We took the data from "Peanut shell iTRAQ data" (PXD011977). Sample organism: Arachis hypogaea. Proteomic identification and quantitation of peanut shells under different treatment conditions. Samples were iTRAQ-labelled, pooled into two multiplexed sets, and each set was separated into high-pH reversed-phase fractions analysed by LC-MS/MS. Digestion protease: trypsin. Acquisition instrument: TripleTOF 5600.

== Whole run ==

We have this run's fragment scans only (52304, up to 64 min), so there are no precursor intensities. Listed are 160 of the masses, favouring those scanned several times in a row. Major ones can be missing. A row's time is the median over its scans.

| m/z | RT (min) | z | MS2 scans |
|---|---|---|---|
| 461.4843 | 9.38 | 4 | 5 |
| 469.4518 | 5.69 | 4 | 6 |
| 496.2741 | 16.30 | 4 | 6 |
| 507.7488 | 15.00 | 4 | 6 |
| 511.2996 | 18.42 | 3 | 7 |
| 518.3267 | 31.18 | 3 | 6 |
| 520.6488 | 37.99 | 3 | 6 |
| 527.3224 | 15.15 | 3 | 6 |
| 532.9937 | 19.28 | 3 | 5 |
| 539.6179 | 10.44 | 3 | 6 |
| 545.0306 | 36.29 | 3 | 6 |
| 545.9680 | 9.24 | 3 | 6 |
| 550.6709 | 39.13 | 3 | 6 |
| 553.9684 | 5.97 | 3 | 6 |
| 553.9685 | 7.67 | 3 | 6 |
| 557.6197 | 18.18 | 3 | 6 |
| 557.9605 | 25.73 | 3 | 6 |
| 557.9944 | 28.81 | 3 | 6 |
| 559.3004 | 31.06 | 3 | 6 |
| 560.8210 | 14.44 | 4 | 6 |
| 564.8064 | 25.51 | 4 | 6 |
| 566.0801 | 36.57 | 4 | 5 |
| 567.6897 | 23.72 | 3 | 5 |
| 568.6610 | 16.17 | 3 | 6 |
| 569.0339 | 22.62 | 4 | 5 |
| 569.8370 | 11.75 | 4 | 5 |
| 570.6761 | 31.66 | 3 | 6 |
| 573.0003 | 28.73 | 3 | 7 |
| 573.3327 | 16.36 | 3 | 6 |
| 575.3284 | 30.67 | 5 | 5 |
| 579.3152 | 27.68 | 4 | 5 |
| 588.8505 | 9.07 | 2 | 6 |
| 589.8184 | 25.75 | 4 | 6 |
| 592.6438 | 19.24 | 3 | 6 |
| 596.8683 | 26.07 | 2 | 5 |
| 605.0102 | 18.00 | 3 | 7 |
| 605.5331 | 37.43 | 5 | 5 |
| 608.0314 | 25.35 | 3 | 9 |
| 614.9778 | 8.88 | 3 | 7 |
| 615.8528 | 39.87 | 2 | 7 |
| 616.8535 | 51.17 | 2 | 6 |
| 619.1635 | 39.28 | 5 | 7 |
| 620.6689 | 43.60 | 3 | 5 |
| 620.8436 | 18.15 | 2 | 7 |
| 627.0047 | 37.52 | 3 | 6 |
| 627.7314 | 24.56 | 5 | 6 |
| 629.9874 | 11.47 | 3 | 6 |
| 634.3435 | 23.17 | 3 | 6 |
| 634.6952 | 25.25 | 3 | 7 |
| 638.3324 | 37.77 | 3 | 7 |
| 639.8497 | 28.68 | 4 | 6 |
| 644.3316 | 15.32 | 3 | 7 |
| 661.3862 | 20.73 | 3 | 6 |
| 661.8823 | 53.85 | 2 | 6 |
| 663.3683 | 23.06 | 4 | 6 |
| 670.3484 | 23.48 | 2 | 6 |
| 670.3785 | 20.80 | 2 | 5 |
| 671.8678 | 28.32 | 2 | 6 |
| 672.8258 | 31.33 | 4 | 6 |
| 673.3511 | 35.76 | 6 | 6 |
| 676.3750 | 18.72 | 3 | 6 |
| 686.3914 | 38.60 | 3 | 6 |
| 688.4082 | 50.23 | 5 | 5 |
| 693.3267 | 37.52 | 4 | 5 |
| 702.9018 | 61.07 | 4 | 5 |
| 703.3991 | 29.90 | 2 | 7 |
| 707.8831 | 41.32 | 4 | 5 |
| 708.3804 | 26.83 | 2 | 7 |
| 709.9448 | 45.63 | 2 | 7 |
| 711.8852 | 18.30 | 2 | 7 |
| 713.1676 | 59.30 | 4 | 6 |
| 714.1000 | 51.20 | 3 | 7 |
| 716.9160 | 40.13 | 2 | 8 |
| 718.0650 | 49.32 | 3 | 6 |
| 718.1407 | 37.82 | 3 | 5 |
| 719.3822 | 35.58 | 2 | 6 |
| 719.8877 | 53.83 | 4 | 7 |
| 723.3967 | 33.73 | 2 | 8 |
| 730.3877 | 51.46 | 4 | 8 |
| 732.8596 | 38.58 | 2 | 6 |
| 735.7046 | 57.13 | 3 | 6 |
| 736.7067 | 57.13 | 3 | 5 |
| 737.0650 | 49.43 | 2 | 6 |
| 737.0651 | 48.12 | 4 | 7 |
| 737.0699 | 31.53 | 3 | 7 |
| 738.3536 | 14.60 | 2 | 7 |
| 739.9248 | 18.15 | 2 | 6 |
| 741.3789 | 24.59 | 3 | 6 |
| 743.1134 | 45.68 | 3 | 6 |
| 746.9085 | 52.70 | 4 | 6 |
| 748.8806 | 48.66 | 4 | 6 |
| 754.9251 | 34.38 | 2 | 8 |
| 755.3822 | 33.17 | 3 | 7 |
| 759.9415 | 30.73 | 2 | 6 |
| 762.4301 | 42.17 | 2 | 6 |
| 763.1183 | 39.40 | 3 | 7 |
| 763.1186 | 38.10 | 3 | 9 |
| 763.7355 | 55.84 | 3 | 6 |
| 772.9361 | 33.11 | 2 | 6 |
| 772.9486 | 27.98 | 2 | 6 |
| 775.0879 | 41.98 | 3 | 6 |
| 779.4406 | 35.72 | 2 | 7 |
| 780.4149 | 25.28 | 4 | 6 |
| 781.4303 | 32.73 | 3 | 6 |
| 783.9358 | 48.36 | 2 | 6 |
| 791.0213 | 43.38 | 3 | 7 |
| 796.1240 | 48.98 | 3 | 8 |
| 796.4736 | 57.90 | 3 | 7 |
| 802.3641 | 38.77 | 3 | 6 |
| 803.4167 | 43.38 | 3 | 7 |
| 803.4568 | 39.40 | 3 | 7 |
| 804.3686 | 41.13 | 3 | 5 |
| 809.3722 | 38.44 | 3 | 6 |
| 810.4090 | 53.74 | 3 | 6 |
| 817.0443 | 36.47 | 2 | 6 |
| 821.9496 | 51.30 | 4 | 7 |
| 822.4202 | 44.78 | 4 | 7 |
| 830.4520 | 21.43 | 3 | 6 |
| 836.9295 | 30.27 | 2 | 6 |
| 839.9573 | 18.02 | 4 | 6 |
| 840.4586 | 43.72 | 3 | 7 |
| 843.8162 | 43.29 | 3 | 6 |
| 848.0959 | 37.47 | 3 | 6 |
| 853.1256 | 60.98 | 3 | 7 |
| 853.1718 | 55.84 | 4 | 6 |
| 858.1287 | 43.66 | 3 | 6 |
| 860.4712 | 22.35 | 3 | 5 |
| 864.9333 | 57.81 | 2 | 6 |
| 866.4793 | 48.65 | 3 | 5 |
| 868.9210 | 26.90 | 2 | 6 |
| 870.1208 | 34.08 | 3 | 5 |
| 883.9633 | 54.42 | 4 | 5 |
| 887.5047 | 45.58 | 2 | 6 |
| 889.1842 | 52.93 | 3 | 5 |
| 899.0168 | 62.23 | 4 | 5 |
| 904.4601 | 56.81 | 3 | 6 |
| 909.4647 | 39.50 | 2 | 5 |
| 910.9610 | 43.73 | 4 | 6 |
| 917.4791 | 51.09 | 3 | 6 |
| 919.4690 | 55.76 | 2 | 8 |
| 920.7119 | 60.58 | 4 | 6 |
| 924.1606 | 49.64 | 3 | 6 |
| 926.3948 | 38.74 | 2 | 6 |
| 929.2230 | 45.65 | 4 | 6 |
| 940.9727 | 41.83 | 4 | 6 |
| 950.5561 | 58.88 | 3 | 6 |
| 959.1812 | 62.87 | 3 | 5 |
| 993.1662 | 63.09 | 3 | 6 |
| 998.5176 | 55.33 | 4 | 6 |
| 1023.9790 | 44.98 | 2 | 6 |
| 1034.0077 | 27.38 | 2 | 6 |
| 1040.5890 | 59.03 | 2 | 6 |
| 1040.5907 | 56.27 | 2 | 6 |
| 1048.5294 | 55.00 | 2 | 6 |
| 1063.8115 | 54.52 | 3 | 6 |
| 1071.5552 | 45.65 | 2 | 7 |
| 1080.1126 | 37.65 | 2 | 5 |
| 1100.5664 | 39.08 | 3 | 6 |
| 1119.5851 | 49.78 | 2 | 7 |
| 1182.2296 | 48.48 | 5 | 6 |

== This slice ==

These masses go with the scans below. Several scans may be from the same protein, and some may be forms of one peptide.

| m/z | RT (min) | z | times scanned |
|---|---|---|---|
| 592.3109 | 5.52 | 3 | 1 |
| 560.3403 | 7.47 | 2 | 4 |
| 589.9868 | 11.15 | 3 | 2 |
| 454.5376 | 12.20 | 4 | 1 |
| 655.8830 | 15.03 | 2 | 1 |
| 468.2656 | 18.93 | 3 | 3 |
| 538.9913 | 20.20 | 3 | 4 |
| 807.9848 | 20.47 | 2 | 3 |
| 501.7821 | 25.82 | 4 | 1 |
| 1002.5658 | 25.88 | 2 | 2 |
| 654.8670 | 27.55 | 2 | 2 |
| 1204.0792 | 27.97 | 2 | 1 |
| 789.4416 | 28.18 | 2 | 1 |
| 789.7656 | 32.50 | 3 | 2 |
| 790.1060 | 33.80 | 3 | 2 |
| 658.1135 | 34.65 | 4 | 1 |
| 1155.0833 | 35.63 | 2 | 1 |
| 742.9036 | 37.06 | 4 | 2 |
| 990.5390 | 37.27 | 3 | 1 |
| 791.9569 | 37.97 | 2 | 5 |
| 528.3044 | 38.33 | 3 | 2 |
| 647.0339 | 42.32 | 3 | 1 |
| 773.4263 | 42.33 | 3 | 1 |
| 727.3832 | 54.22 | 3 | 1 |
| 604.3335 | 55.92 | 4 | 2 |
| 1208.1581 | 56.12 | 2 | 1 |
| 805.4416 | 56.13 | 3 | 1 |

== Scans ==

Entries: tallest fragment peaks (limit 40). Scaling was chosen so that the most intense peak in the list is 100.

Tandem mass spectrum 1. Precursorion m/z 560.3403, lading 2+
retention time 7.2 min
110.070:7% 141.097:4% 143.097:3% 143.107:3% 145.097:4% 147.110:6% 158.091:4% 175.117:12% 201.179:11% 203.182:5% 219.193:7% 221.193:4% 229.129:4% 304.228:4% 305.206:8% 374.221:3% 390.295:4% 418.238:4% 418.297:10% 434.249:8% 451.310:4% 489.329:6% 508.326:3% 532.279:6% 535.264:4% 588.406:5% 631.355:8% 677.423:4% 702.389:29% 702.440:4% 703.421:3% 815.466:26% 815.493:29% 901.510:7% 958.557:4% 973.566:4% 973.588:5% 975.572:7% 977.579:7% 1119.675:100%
Proposed peptide: (itraq8)-IAVNTAAR
Reliability: 99%
Fragment ions:
  158.091 y1-NH3
  175.117 y1
  229.129 y2-NH3
  390.295 a1
  418.238 y4
  418.297 b1
  489.329 b2
  532.279 y5
  588.406 b3
  631.355 y6
  702.389 y7
  702.440 b4
  1119.675 precursor

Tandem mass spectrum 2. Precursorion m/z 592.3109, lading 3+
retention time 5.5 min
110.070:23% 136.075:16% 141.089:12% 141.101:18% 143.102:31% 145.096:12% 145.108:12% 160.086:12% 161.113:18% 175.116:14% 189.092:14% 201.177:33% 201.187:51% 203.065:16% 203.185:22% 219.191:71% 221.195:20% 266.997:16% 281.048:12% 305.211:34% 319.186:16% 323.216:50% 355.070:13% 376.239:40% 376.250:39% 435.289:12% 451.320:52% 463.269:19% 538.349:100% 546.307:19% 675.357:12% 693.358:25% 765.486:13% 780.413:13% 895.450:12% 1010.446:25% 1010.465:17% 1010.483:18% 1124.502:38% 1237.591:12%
Proposed peptide: (itraq8)-ASTESDDNLSK(itraq8)
Reliability: 99%
Fragment ions:
  376.250 b1
  435.289 a2
  451.320 y1
  538.349 y2
  675.357 b4-H2O
  693.358 b4
  765.486 y4
  780.413 b5
  1010.465 b7
  1124.502 b8
  1237.591 b9

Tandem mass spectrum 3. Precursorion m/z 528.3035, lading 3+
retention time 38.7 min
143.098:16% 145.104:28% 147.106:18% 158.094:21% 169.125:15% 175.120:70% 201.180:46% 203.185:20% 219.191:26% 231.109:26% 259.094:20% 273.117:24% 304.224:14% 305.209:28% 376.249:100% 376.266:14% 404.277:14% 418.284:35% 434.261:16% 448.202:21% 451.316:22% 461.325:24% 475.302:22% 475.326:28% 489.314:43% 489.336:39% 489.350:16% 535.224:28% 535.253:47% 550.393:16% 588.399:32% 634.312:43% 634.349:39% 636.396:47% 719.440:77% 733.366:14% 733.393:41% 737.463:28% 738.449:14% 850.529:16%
Proposed peptide: (itraq8)-ALFTIVVSGTDR
Reliability: 99%
Fragment ions:
  158.094 y1-NH3
  175.120 y1
  273.117 y2-NH3
  376.249 b1
  489.336 b2
  535.253 y5
  634.312 y6
  636.396 b3
  719.440 b4-H2O
  733.393 y7
  737.463 b4
  850.529 b5

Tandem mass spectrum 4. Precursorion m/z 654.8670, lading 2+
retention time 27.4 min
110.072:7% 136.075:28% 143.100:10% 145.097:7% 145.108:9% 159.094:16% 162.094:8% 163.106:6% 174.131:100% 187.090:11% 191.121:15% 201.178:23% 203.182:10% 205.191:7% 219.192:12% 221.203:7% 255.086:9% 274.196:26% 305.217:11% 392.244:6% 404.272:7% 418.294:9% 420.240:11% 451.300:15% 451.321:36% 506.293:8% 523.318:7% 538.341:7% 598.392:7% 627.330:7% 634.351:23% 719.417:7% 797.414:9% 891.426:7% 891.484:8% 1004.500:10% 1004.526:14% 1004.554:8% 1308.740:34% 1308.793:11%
Proposed peptide: (itraq8)-LGASAPFWR
Reliability: 60%
Fragment ions:
  159.094 imm(W)
  418.294 b1
  1308.740 precursor

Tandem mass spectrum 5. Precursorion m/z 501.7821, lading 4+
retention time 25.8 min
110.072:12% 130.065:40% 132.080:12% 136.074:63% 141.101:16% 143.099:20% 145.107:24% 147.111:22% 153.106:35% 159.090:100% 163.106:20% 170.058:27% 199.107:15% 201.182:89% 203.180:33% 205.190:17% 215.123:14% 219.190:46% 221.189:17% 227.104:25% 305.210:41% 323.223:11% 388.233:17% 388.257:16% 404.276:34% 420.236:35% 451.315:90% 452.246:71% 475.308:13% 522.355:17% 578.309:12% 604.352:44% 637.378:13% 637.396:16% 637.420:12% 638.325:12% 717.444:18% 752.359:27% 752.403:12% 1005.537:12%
Proposed peptide: (itraq8)-VAELYPEYNVAK(itraq8)
Reliability: 90%
Fragment ions:
  136.074 imm(Y)
  305.210 intact tag
  404.276 b1
  451.315 y1
  475.308 b2
  522.355 y2
  604.352 b3
  717.444 b4

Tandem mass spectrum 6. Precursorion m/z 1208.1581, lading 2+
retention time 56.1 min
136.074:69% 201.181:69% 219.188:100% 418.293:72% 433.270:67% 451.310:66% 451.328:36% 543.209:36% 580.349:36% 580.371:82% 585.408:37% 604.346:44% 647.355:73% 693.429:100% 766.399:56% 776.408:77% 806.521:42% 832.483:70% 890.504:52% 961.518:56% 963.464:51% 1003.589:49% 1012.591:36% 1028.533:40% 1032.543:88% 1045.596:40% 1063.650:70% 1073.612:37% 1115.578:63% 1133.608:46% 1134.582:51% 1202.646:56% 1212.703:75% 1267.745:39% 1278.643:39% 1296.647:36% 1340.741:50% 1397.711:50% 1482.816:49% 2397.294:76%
Proposed peptide: (itraq8)-QVDEILAELAYVGEEK(itraq8) as its M+1 isotope
Reliability: 75%
Fragment ions:
  136.074 imm(Y)
  433.270 b1
  451.310 y1
  580.371 y2
  647.355 b3
  776.408 b4
  1073.612 b7
  1202.646 b8

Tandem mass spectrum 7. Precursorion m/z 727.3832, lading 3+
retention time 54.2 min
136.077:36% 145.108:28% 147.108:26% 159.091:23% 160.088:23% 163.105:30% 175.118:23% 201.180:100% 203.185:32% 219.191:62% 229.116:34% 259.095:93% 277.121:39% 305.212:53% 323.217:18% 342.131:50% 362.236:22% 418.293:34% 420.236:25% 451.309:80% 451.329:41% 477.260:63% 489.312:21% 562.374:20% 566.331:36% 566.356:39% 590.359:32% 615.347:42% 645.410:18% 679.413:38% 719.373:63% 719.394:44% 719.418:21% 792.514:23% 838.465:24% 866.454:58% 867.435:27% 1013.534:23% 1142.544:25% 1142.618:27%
Proposed peptide: (itraq8)-GN(deam)LEFFEMDLLDK(itraq8)
Reliability: 99%
Fragment ions:
  305.212 intact tag
  362.236 b1
  477.260 b2
  566.356 y2
  719.394 b4
  792.514 y4
  838.465 a5
  866.454 b5
  1013.534 b6

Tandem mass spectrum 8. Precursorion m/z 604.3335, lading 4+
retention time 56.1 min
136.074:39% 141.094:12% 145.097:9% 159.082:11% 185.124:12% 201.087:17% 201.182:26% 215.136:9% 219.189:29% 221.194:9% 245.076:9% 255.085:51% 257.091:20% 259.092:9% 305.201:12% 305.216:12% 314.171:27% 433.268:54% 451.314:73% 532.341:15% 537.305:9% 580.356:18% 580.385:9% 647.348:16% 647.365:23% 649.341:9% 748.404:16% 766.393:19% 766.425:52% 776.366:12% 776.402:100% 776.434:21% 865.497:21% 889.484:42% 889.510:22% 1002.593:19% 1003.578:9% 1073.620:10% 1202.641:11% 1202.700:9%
Proposed peptide: (itraq8)-QVDEILAELAYVGEEK(itraq8)
Reliability: 99%
Fragment ions:
  136.074 imm(Y)
  201.087 AE internal
  245.076 DE internal
  259.092 EE internal
  314.171 LAE internal
  433.268 b1
  451.314 y1
  532.341 b2
  580.356 y2
  647.365 b3
  748.404 y4-H2O
  766.425 y4
  776.402 b4
  865.497 y5
  889.484 b5
  1002.593 b6
  1073.620 b7
  1202.641 b8

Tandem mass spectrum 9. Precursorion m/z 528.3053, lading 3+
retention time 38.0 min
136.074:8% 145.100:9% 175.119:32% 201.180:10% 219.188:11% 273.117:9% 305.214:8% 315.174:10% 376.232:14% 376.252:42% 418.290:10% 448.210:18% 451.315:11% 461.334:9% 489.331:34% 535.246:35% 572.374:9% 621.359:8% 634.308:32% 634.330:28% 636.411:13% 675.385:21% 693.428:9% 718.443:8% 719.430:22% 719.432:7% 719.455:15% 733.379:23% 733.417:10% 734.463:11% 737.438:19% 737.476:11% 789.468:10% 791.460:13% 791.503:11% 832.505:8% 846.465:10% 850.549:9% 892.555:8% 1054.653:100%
The same precursor as scan 3. Recurring here: that scan's b1, b2, b3, b5, y1, y5, y6 and y7.
Proposed peptide: (itraq8)-ALFTIVVSGTDR
Reliability: 99%
Fragment ions:
  175.119 y1
  273.117 y2-NH3
  305.214 intact tag
  376.252 b1
  448.210 y4
  461.334 a2
  489.331 b2
  535.246 y5
  634.308 y6
  636.411 b3
  719.432 b4-H2O
  733.379 y7
  737.438 b4
  846.465 y8
  850.549 b5

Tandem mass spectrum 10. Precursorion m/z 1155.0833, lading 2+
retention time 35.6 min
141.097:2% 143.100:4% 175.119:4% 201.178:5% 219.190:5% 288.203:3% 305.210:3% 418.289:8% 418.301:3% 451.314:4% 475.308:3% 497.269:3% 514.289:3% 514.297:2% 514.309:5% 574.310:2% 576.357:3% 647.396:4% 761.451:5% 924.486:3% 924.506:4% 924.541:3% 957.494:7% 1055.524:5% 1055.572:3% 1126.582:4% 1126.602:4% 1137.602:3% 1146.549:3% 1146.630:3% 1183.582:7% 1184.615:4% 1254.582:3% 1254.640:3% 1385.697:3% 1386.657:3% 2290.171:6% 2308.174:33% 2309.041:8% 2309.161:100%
Proposed peptide: (itraq8)-LGTANYMAPEQWEPEIR
Reliability: 99%
Fragment ions:
  175.119 y1
  288.203 y2
  305.210 intact tag
  418.301 b1
  497.269 y4-NH3
  514.297 y4
  576.357 b3
  647.396 b4
  761.451 b5
  924.506 b6
  957.494 y7
  1126.582 b8
  1146.549 precursor-NH3^2
  1183.582 y9
  2309.161 precursor

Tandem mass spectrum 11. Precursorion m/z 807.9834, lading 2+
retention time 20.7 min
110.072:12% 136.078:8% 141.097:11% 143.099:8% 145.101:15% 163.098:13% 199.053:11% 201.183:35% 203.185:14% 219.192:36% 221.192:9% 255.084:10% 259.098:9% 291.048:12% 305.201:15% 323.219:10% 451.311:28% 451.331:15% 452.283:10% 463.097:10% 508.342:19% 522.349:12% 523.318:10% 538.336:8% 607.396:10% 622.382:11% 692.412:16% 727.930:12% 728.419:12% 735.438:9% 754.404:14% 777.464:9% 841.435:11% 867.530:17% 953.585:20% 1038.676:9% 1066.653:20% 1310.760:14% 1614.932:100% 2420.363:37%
Proposed peptide: (itraq8)-FAVGTEAIAK(itraq8)
Reliability: 90%
Fragment ions:
  451.311 y1
  452.283 b1
  522.349 y2
  523.318 b2
  622.382 b3

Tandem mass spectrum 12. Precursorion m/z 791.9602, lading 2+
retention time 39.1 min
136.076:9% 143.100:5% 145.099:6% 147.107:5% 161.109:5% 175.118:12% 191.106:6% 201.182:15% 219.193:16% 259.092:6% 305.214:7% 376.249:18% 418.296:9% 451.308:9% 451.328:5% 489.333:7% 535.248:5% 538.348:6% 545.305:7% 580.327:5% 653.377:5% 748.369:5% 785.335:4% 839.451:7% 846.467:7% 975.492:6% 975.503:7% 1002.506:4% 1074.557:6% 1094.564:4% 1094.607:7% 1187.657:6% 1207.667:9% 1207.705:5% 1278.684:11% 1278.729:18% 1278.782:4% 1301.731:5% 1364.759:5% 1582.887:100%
Same neutral mass as scan 9, in a different charge state. Shared peaks include scan 9's b1, b2, y1, y5 and y8.
Proposed peptide: (itraq8)-ALFTIVVSGTDR
Reliability: 90%
Fragment ions:
  175.118 y1
  305.214 intact tag
  376.249 b1
  489.333 b2
  535.248 y5
  846.467 y8
  1207.667 y11

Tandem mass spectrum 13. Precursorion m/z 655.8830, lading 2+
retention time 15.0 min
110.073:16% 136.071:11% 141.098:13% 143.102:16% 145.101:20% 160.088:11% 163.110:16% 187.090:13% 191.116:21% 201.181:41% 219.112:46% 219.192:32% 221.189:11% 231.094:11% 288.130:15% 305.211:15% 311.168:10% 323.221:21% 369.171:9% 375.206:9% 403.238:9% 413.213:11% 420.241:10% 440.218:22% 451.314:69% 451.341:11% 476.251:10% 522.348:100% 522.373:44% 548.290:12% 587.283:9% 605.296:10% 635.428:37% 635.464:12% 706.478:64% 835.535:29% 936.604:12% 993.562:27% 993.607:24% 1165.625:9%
Against scan 11, this peptide measures about 304.20 Da lighter. Shared peaks include scan 11's y1 and y2. Shifted by that mass: that scan's b2 to 219.112.
Proposed peptide: FAVGTEAIAK(itraq8)
Reliability: 99%
Fragment ions:
  191.116 a2
  219.112 b2
  305.211 intact tag
  375.206 b4
  451.314 y1
  476.251 b5
  522.348 y2
  587.283 b6-H2O
  605.296 b6
  635.428 y3
  706.478 y4
  835.535 y5
  993.607 y7

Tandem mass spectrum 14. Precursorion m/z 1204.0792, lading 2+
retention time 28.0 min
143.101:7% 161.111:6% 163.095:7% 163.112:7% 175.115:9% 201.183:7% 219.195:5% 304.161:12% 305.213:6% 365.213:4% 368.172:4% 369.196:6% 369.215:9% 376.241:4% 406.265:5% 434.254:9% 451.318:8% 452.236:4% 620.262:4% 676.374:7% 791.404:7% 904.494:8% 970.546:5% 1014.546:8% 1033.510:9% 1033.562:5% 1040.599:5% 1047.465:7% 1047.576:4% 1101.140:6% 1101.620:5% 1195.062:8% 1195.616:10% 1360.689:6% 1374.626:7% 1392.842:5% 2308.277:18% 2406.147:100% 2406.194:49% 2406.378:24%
Proposed peptide: (itraq8)-ELEDLEQQAGAGEISNDER
Reliability: 90%
Fragment ions:
  304.161 y2
  305.213 intact tag
  406.265 a1
  434.254 b1
  620.262 y5
  676.374 b3
  791.404 b4
  904.494 b5
  1047.465 y10
  1195.062 precursor-H2O^2
  1360.689 b9
  1374.626 y13

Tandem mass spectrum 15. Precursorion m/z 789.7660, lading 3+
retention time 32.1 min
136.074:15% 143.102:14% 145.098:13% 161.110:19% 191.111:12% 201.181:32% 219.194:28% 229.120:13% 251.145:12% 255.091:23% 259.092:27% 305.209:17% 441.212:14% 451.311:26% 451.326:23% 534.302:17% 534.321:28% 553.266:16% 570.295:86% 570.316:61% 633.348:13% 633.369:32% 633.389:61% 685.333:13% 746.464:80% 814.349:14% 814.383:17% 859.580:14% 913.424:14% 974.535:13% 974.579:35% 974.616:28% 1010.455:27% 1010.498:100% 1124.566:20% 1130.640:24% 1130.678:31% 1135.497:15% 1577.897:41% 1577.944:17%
Proposed peptide: (itraq8)-TGAVIIDVGINPVEDPNSPR
Reliability: 99%
Fragment ions:
  229.120 ID internal
  534.321 b3
  553.266 y5-NH3
  570.295 y5
  633.389 b4
  685.333 y6
  746.464 b5
  814.383 y7
  913.424 y8
  974.579 b7
  1010.498 y9
  1130.678 b9

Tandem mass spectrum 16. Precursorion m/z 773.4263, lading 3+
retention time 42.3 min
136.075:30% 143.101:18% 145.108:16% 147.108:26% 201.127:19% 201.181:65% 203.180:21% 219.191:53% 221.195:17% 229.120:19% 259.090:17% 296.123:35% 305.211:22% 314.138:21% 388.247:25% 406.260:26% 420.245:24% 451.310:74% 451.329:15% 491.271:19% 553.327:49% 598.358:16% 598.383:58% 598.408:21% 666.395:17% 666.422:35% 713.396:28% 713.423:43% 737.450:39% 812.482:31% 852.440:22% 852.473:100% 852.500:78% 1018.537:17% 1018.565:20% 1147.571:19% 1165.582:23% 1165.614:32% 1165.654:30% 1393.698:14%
Proposed peptide: (itraq8)-TFLADPSEVEIVDFK(itraq8)
Reliability: 99%
Fragment ions:
  229.120 EV internal
  305.211 intact tag
  406.260 b1
  451.310 y1
  553.327 b2
  598.383 y2
  666.422 b3
  713.423 y3
  737.450 b4
  812.482 y4
  852.473 b5
  1018.537 b7-H2O
  1165.614 b8
  1393.698 b10

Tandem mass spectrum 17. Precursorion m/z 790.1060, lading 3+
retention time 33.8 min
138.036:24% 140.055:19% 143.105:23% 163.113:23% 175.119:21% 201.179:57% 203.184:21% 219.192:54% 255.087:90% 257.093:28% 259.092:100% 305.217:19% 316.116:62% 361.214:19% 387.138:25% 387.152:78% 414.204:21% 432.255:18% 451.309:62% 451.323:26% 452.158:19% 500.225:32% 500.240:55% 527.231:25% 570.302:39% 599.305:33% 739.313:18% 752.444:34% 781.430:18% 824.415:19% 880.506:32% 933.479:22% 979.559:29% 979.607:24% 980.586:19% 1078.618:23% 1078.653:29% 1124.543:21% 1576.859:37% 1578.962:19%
Proposed peptide: (itraq8)-TGAVIIDVGINPVEDPNSPR as its M+1 isotope
Reliability: 45%
Fragment ions:
  175.119 y1
  570.302 y5
  1124.543 y10

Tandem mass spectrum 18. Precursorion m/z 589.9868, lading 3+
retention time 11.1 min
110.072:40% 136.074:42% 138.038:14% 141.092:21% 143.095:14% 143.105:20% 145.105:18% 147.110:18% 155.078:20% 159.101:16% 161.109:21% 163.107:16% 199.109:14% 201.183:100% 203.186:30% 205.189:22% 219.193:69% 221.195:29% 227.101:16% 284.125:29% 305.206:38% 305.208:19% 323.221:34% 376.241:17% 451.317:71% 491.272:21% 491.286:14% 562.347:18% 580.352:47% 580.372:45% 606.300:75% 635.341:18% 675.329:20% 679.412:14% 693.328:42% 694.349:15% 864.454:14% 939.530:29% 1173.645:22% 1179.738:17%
Proposed peptide: (itraq8)-ADDSIGPEVEK(itraq8)
Reliability: 99%
Fragment ions:
  305.208 intact tag
  376.241 b1
  451.317 y1
  491.272 b2
  562.347 y2-H2O
  580.352 y2
  606.300 b3
  675.329 b4-H2O
  679.412 y3
  693.328 b4

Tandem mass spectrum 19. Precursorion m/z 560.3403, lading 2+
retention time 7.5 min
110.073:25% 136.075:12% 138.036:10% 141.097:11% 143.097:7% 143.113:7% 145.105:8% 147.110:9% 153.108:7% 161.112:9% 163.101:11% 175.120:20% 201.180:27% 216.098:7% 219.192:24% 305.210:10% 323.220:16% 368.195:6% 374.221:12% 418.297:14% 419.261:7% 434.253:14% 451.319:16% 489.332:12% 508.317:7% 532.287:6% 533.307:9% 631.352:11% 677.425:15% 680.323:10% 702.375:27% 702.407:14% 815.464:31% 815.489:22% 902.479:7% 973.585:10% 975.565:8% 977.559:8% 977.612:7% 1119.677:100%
The same precursor as scan 1 and at about the same time. The peaks in common include that scan's b1, b2, y1, y5, y6 and y7.
Proposed peptide: (itraq8)-IAVNTAAR
Reliability: 98%
Fragment ions:
  175.120 y1
  305.210 intact tag
  418.297 b1
  489.332 b2
  532.287 y5
  631.352 y6
  702.375 y7
  1119.677 precursor

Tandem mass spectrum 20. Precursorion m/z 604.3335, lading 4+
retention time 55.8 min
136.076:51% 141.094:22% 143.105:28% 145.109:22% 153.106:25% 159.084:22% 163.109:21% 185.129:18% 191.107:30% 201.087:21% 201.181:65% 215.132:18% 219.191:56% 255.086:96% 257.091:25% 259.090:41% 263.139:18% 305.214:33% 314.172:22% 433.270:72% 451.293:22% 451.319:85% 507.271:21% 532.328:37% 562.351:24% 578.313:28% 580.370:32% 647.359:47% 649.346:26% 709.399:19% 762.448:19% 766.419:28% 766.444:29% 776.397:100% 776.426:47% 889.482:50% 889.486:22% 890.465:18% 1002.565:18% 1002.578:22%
The same precursor as scan 8 and at about the same time. Recurring here: scan 8's b2, b3, b4, b5, b6, y1, y2 and y4.
Proposed peptide: (itraq8)-QVDEILAELAYVGEEK(itraq8)
Reliability: 99%
Fragment ions:
  136.076 imm(Y)
  433.270 b1
  451.319 y1
  532.328 b2
  562.351 y2-H2O
  580.370 y2
  647.359 b3
  709.399 y3
  766.419 y4
  776.397 b4
  889.486 b5
  1002.578 b6

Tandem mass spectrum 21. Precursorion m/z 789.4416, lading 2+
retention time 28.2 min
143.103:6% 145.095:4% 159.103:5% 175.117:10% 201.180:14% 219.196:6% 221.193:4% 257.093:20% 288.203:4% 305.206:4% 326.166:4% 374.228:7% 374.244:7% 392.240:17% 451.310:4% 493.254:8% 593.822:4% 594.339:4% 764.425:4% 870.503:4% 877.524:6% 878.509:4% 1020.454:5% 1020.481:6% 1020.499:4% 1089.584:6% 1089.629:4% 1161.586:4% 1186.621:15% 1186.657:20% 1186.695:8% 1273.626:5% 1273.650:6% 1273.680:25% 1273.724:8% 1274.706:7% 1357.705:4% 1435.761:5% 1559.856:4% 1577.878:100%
Proposed peptide: (itraq8)-SPPDIVLYVDR
Reliability: 99%
Fragment ions:
  175.117 y1
  392.240 b1
  593.822 y10^2
  764.425 y6
  877.524 y7
  1089.584 y9
  1186.657 y10
  1577.878 precursor

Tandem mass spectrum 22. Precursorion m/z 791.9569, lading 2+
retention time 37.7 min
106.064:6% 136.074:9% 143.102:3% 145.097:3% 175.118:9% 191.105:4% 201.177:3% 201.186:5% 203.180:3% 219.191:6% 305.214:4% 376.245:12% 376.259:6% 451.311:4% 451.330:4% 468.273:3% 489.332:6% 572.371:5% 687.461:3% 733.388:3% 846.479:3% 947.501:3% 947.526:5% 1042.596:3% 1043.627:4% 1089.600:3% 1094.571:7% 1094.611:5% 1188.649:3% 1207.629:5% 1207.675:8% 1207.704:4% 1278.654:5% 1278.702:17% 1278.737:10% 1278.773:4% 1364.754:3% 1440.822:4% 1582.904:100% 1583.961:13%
The same neutral mass as scan 9, at another charge and at about the same time. Recurring here: that scan's b1, b2, y1, y7 and y8.
Proposed peptide: (itraq8)-ALFTIVVSGTDR
Reliability: 99%
Fragment ions:
  175.118 y1
  305.214 intact tag
  376.245 b1
  489.332 b2
  733.388 y7
  846.479 y8
  947.526 y9
  1094.571 y10
  1207.675 y11
  1582.904 precursor

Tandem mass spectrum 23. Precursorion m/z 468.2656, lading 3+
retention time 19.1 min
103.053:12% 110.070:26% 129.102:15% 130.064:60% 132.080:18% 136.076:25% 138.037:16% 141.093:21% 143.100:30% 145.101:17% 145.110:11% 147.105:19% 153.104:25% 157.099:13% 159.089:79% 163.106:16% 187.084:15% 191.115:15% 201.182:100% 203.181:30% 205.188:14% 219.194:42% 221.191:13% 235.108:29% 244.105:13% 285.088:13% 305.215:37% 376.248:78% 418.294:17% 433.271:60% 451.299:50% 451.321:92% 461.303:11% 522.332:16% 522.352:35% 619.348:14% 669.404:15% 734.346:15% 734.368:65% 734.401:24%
Proposed peptide: (itraq8)-AGWDFAK(itraq8)
Reliability: 99%
Fragment ions:
  159.089 imm(W)
  376.248 b1
  433.271 b2
  451.321 y1
  522.352 y2
  619.348 b3
  734.368 b4

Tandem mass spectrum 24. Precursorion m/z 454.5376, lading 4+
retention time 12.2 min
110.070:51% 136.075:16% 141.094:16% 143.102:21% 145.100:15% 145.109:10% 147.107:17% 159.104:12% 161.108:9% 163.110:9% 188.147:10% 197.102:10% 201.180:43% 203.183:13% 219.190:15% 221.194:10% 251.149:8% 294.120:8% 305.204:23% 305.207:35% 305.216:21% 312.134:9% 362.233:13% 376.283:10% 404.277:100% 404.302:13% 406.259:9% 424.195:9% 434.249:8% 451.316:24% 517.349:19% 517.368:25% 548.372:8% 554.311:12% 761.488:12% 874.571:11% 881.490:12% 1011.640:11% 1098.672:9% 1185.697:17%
Proposed peptide: (itraq8)-VILSSHLGRPK(itraq8)
Reliability: 99%
Fragment ions:
  110.070 imm(H)
  376.283 a1
  404.277 b1
  451.316 y1
  517.368 b2
  548.372 y2
  761.488 y4
  874.571 y5
  1011.640 y6
  1098.672 y7
  1185.697 y8

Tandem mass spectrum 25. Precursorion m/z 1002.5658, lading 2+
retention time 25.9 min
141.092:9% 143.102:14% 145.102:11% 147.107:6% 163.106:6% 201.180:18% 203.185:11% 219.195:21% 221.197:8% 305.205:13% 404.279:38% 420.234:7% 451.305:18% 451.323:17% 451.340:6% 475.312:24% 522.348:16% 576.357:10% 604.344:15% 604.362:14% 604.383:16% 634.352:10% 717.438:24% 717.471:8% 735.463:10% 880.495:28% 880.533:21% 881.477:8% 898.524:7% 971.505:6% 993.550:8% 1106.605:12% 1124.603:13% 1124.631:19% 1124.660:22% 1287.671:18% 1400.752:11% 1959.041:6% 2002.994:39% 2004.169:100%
The same neutral mass as scan 5, in a different charge state and at about the same time. Shared peaks include that scan's b1, b2, b3, b4, y1 and y2.
Proposed peptide: (itraq8)-VAELYPEYNVAK(itraq8)
Reliability: 99%
Fragment ions:
  404.279 b1
  451.323 y1
  475.312 b2
  522.348 y2
  576.357 a3
  604.362 b3
  604.383 y3-NH3
  717.438 b4
  735.463 y4
  880.495 b5
  898.524 y5
  993.550 precursor-H2O^2
  1106.605 b7
  1124.631 y7
  1287.671 y8
  1400.752 y9

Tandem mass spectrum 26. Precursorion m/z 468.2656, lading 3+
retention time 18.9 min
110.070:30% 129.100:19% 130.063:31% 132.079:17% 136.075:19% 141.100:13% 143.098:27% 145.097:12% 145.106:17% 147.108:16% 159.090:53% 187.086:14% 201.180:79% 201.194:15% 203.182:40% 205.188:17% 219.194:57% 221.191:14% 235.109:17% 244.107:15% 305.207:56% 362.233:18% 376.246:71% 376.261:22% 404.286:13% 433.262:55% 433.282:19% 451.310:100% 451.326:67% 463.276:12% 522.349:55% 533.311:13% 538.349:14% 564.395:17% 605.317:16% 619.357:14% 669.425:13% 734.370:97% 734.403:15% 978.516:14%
The same precursor as scan 23 and at about the same time. Shared peaks include scan 23's b1, b2, b3, b4, y1 and y2.
Proposed peptide: (itraq8)-AGWDFAK(itraq8)
Reliability: 99%
Fragment ions:
  159.090 imm(W)
  376.246 b1
  433.262 b2
  451.310 y1
  522.349 y2
  619.357 b3
  669.425 y3
  734.370 b4

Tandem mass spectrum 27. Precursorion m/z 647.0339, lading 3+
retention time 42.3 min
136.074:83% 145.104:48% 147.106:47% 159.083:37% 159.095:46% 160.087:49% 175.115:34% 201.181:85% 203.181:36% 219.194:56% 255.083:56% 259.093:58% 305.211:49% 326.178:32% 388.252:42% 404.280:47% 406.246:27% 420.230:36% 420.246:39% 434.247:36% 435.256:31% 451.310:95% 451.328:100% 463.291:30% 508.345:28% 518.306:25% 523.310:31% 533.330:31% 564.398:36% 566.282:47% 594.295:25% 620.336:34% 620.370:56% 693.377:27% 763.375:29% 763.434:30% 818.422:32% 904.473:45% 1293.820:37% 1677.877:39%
Proposed peptide: no confident match

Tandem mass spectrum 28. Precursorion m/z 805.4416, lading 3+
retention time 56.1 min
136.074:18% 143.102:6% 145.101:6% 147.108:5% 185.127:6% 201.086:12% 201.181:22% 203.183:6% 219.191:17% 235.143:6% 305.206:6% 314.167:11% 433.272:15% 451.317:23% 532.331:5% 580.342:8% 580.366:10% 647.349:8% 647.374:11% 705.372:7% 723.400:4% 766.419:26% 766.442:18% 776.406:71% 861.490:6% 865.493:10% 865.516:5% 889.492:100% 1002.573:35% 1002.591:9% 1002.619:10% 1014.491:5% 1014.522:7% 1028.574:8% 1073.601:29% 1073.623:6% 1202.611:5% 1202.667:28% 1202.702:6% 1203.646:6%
The same neutral mass as scan 8, in a different charge state and at about the same time. Recurring here: that scan's b5, b6, b7, b8, y1, y2, y4 and y5.
Proposed peptide: (itraq8)-QVDEILAELAYVGEEK(itraq8)
Reliability: 99%
Fragment ions:
  136.074 imm(Y)
  185.127 LA internal
  201.086 AE internal
  433.272 b1
  451.317 y1
  532.331 b2
  580.366 y2
  647.374 b3
  766.419 y4
  776.406 b4
  865.493 y5
  889.492 b5
  1002.573 b6
  1028.574 y6
  1073.623 b7
  1202.667 b8

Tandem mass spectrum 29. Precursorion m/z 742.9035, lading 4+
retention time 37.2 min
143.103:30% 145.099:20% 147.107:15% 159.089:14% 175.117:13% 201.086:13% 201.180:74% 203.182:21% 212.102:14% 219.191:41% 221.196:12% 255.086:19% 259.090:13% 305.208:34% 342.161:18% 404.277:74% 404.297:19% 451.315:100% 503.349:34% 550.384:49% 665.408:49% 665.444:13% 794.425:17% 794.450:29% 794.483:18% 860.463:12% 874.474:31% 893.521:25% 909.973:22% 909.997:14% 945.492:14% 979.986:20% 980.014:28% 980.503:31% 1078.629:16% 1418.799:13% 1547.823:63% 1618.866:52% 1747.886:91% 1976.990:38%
Proposed peptide: (itraq8)-VVQQYRPGWEAEAASVVEDVK(itraq8)
Reliability: 99%
Fragment ions:
  201.086 EA internal
  404.277 b1
  451.315 y1
  503.349 b2
  550.384 y2
  665.408 y3
  794.450 y4
  874.474 b12^2
  893.521 y5
  909.973 b13^2
  945.492 b14^2
  980.014 b15-H2O^2
  980.503 b15-NH3^2
  1078.629 b6
  1418.799 b9
  1547.823 b10
  1618.866 b11
  1747.886 b12
  1976.990 b15

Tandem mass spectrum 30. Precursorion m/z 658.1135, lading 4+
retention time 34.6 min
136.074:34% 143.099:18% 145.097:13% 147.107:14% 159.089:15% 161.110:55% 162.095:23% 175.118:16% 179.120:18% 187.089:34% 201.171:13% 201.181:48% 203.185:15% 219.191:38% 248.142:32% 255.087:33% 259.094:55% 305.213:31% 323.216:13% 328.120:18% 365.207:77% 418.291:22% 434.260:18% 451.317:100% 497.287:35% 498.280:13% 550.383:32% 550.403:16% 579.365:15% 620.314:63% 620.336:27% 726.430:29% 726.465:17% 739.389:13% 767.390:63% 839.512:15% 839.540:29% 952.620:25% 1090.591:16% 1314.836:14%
Proposed peptide: (itraq8)-EADFPVGQDQSSLSLSLVK(itraq8) as its M+1 isotope
Reliability: 85%
Fragment ions:
  305.213 intact tag
  434.260 b1
  451.317 y1
  550.383 y2
  620.314 b3
  739.389 a4
  767.390 b4

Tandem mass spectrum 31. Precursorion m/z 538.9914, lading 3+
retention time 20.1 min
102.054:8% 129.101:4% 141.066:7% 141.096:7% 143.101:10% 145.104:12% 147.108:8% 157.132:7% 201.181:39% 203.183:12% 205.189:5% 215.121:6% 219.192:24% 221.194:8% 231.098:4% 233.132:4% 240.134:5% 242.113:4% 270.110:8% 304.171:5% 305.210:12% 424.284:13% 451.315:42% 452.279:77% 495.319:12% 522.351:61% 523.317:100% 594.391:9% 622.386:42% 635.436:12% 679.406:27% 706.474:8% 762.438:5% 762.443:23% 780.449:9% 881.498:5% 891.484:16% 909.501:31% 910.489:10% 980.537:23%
Same neutral mass as scan 11, at another charge. The peaks in common include that scan's b1, b2, b3, y1 and y2.
Proposed peptide: (itraq8)-FAVGTEAIAK(itraq8)
Reliability: 99%
Fragment ions:
  102.054 imm(E)
  231.098 TE internal
  305.210 intact tag
  424.284 a1
  451.315 y1
  452.279 b1
  495.319 a2
  522.351 y2
  523.317 b2
  594.391 a3
  622.386 b3
  635.436 y3
  679.406 b4
  706.474 y4
  762.443 b5-H2O
  780.449 b5
  881.498 a6
  891.484 b6-H2O
  909.501 b6
  980.537 b7

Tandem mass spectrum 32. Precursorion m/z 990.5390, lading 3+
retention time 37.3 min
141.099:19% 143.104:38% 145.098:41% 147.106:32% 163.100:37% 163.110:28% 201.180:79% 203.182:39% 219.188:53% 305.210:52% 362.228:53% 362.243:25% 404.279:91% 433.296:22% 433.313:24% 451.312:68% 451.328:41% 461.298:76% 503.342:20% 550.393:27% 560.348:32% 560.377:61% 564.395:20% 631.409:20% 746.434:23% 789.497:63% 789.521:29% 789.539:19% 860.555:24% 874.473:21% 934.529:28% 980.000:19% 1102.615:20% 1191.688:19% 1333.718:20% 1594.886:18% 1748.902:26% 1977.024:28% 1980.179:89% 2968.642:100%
Proposed peptide: (itraq8)-VVQQYRPGWEAEAASVVEDVK(itraq8) as its M+1 isotope
Reliability: 70%
Fragment ions:
  305.210 intact tag
  404.279 b1
  451.312 y1
  503.342 b2
  550.393 y2
  631.409 b3
  874.473 b12^2
  980.000 b15-H2O^2
  1333.718 y10-NH3
  1977.024 b15

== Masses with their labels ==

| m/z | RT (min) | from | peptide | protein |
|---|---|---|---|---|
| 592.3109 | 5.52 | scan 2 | (itraq8)-ASTESDDNLSK(itraq8) | AIG1-type G domain-containing protein (A0A445DRX5) |
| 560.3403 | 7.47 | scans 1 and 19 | (itraq8)-IAVNTAAR | ACT domain-containing protein (A0A445DN93) |
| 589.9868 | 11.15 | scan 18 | (itraq8)-ADDSIGPEVEK(itraq8) | Phosphoglycerate kinase (A0A444Y0K3) |
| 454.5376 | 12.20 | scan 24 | (itraq8)-VILSSHLGRPK(itraq8) | Phosphoglycerate kinase (A0A444Y0K3) |
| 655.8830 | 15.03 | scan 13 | FAVGTEAIAK(itraq8) | Phosphoglycerate kinase (A0A444Y0K3) |
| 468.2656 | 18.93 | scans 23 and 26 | (itraq8)-AGWDFAK(itraq8) | NAD-dependent epimerase/dehydratase domain-containing protein (A0A445AMQ8) |
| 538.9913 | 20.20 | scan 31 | (itraq8)-FAVGTEAIAK(itraq8) | Phosphoglycerate kinase (A0A444Y0K3) |
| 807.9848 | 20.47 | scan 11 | (itraq8)-FAVGTEAIAK(itraq8) | Phosphoglycerate kinase (A0A444Y0K3) |
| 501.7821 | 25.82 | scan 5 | (itraq8)-VAELYPEYNVAK(itraq8) | NAD-dependent epimerase/dehydratase domain-containing protein (A0A445AMQ8) |
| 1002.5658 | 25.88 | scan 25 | (itraq8)-VAELYPEYNVAK(itraq8) | NAD-dependent epimerase/dehydratase domain-containing protein (A0A445AMQ8) |
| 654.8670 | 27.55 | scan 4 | (itraq8)-LGASAPFWR (uncertain) | ACT domain-containing protein (A0A445DN93), if the peptide is right |
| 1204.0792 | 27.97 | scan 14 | (itraq8)-ELEDLEQQAGAGEISNDER | AIG1-type G domain-containing protein (A0A445DRX5) |
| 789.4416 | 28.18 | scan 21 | (itraq8)-SPPDIVLYVDR | AIG1-type G domain-containing protein (A0A445DRX5) |
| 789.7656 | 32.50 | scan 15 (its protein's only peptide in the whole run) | (itraq8)-TGAVIIDVGINPVEDPNSPR | Uncharacterized protein (A0A445DZW6) (rests on one peptide) |
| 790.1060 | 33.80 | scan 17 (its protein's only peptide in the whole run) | (itraq8)-TGAVIIDVGINPVEDPNSPR as its M+1 isotope (only a guess) | Uncharacterized protein (A0A445DZW6), if the peptide is right (rests on one peptide) |
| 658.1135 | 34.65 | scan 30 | (itraq8)-EADFPVGQDQSSLSLSLVK(itraq8) as its M+1 isotope | AIG1-type G domain-containing protein (A0A445DRX5) |
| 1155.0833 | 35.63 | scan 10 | (itraq8)-LGTANYMAPEQWEPEIR | Protein kinase domain-containing protein (A0A445CW92) |
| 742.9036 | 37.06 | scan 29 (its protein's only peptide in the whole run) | (itraq8)-VVQQYRPGWEAEAASVVEDVK(itraq8) | Trans-cinnamate 4-monooxygenase (A0A444YBS5) (rests on one peptide) |
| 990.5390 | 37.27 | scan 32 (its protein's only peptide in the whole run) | (itraq8)-VVQQYRPGWEAEAASVVEDVK(itraq8) as its M+1 isotope (uncertain) | Trans-cinnamate 4-monooxygenase (A0A444YBS5), if the peptide is right (rests on one peptide) |
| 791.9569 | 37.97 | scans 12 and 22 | (itraq8)-ALFTIVVSGTDR | ACT domain-containing protein (A0A445DN93) |
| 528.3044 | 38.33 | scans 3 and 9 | (itraq8)-ALFTIVVSGTDR | ACT domain-containing protein (A0A445DN93) |
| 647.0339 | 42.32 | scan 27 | unknown | - |
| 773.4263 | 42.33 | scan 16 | (itraq8)-TFLADPSEVEIVDFK(itraq8) | Protein kinase domain-containing protein (A0A445CW92) |
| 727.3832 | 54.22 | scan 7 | (itraq8)-GN(deam)LEFFEMDLLDK(itraq8) | NAD-dependent epimerase/dehydratase domain-containing protein (A0A445AMQ8) |
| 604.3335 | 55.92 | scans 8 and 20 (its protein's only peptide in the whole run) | (itraq8)-QVDEILAELAYVGEEK(itraq8) | Major facilitator superfamily (MFS) profile domain-containing protein (A0A445E2E2) (rests on one peptide) |
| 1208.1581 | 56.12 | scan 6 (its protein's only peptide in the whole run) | (itraq8)-QVDEILAELAYVGEEK(itraq8) as its M+1 isotope (uncertain) | Major facilitator superfamily (MFS) profile domain-containing protein (A0A445E2E2), if the peptide is right (rests on one peptide) |
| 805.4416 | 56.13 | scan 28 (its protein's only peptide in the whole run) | (itraq8)-QVDEILAELAYVGEEK(itraq8) | Major facilitator superfamily (MFS) profile domain-containing protein (A0A445E2E2) (rests on one peptide) |

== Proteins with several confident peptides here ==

- Scans 1, 3, 9, 12, 19 and 22: 2 peptides of ACT domain-containing protein (Ahy_A03g010705, A0A445DN93). These scans cover residues 139-150 and 421-428 of its 502 residues. Scan 4 may belong here too.
- Scans 2, 14, 21 and 30: 4 peptides of AIG1-type G domain-containing protein (Ahy_A03g011856, A0A445DRX5). These scans cover residues 26-44, 137-147, 303-313 and 773-791 of its 867 residues.
- Scans 5, 7, 23, 25 and 26: 3 peptides of NAD-dependent epimerase/dehydratase domain-containing protein (Ahy_B01g051712, A0A445AMQ8). These scans cover residues 53-65, 169-175 and 262-273 of its 319 residues.
- Scans 10 and 16: 2 peptides of Protein kinase domain-containing protein (Ahy_A06g030454, A0A445CW92). These scans cover residues 210-226 and 520-534 of its 634 residues.
- Scans 11, 13, 18, 24 and 31: 3 peptides of Phosphoglycerate kinase (Ahy_B08g090730, A0A444Y0K3). These scans cover residues 141-151, 177-187 and 414-423 of its 488 residues.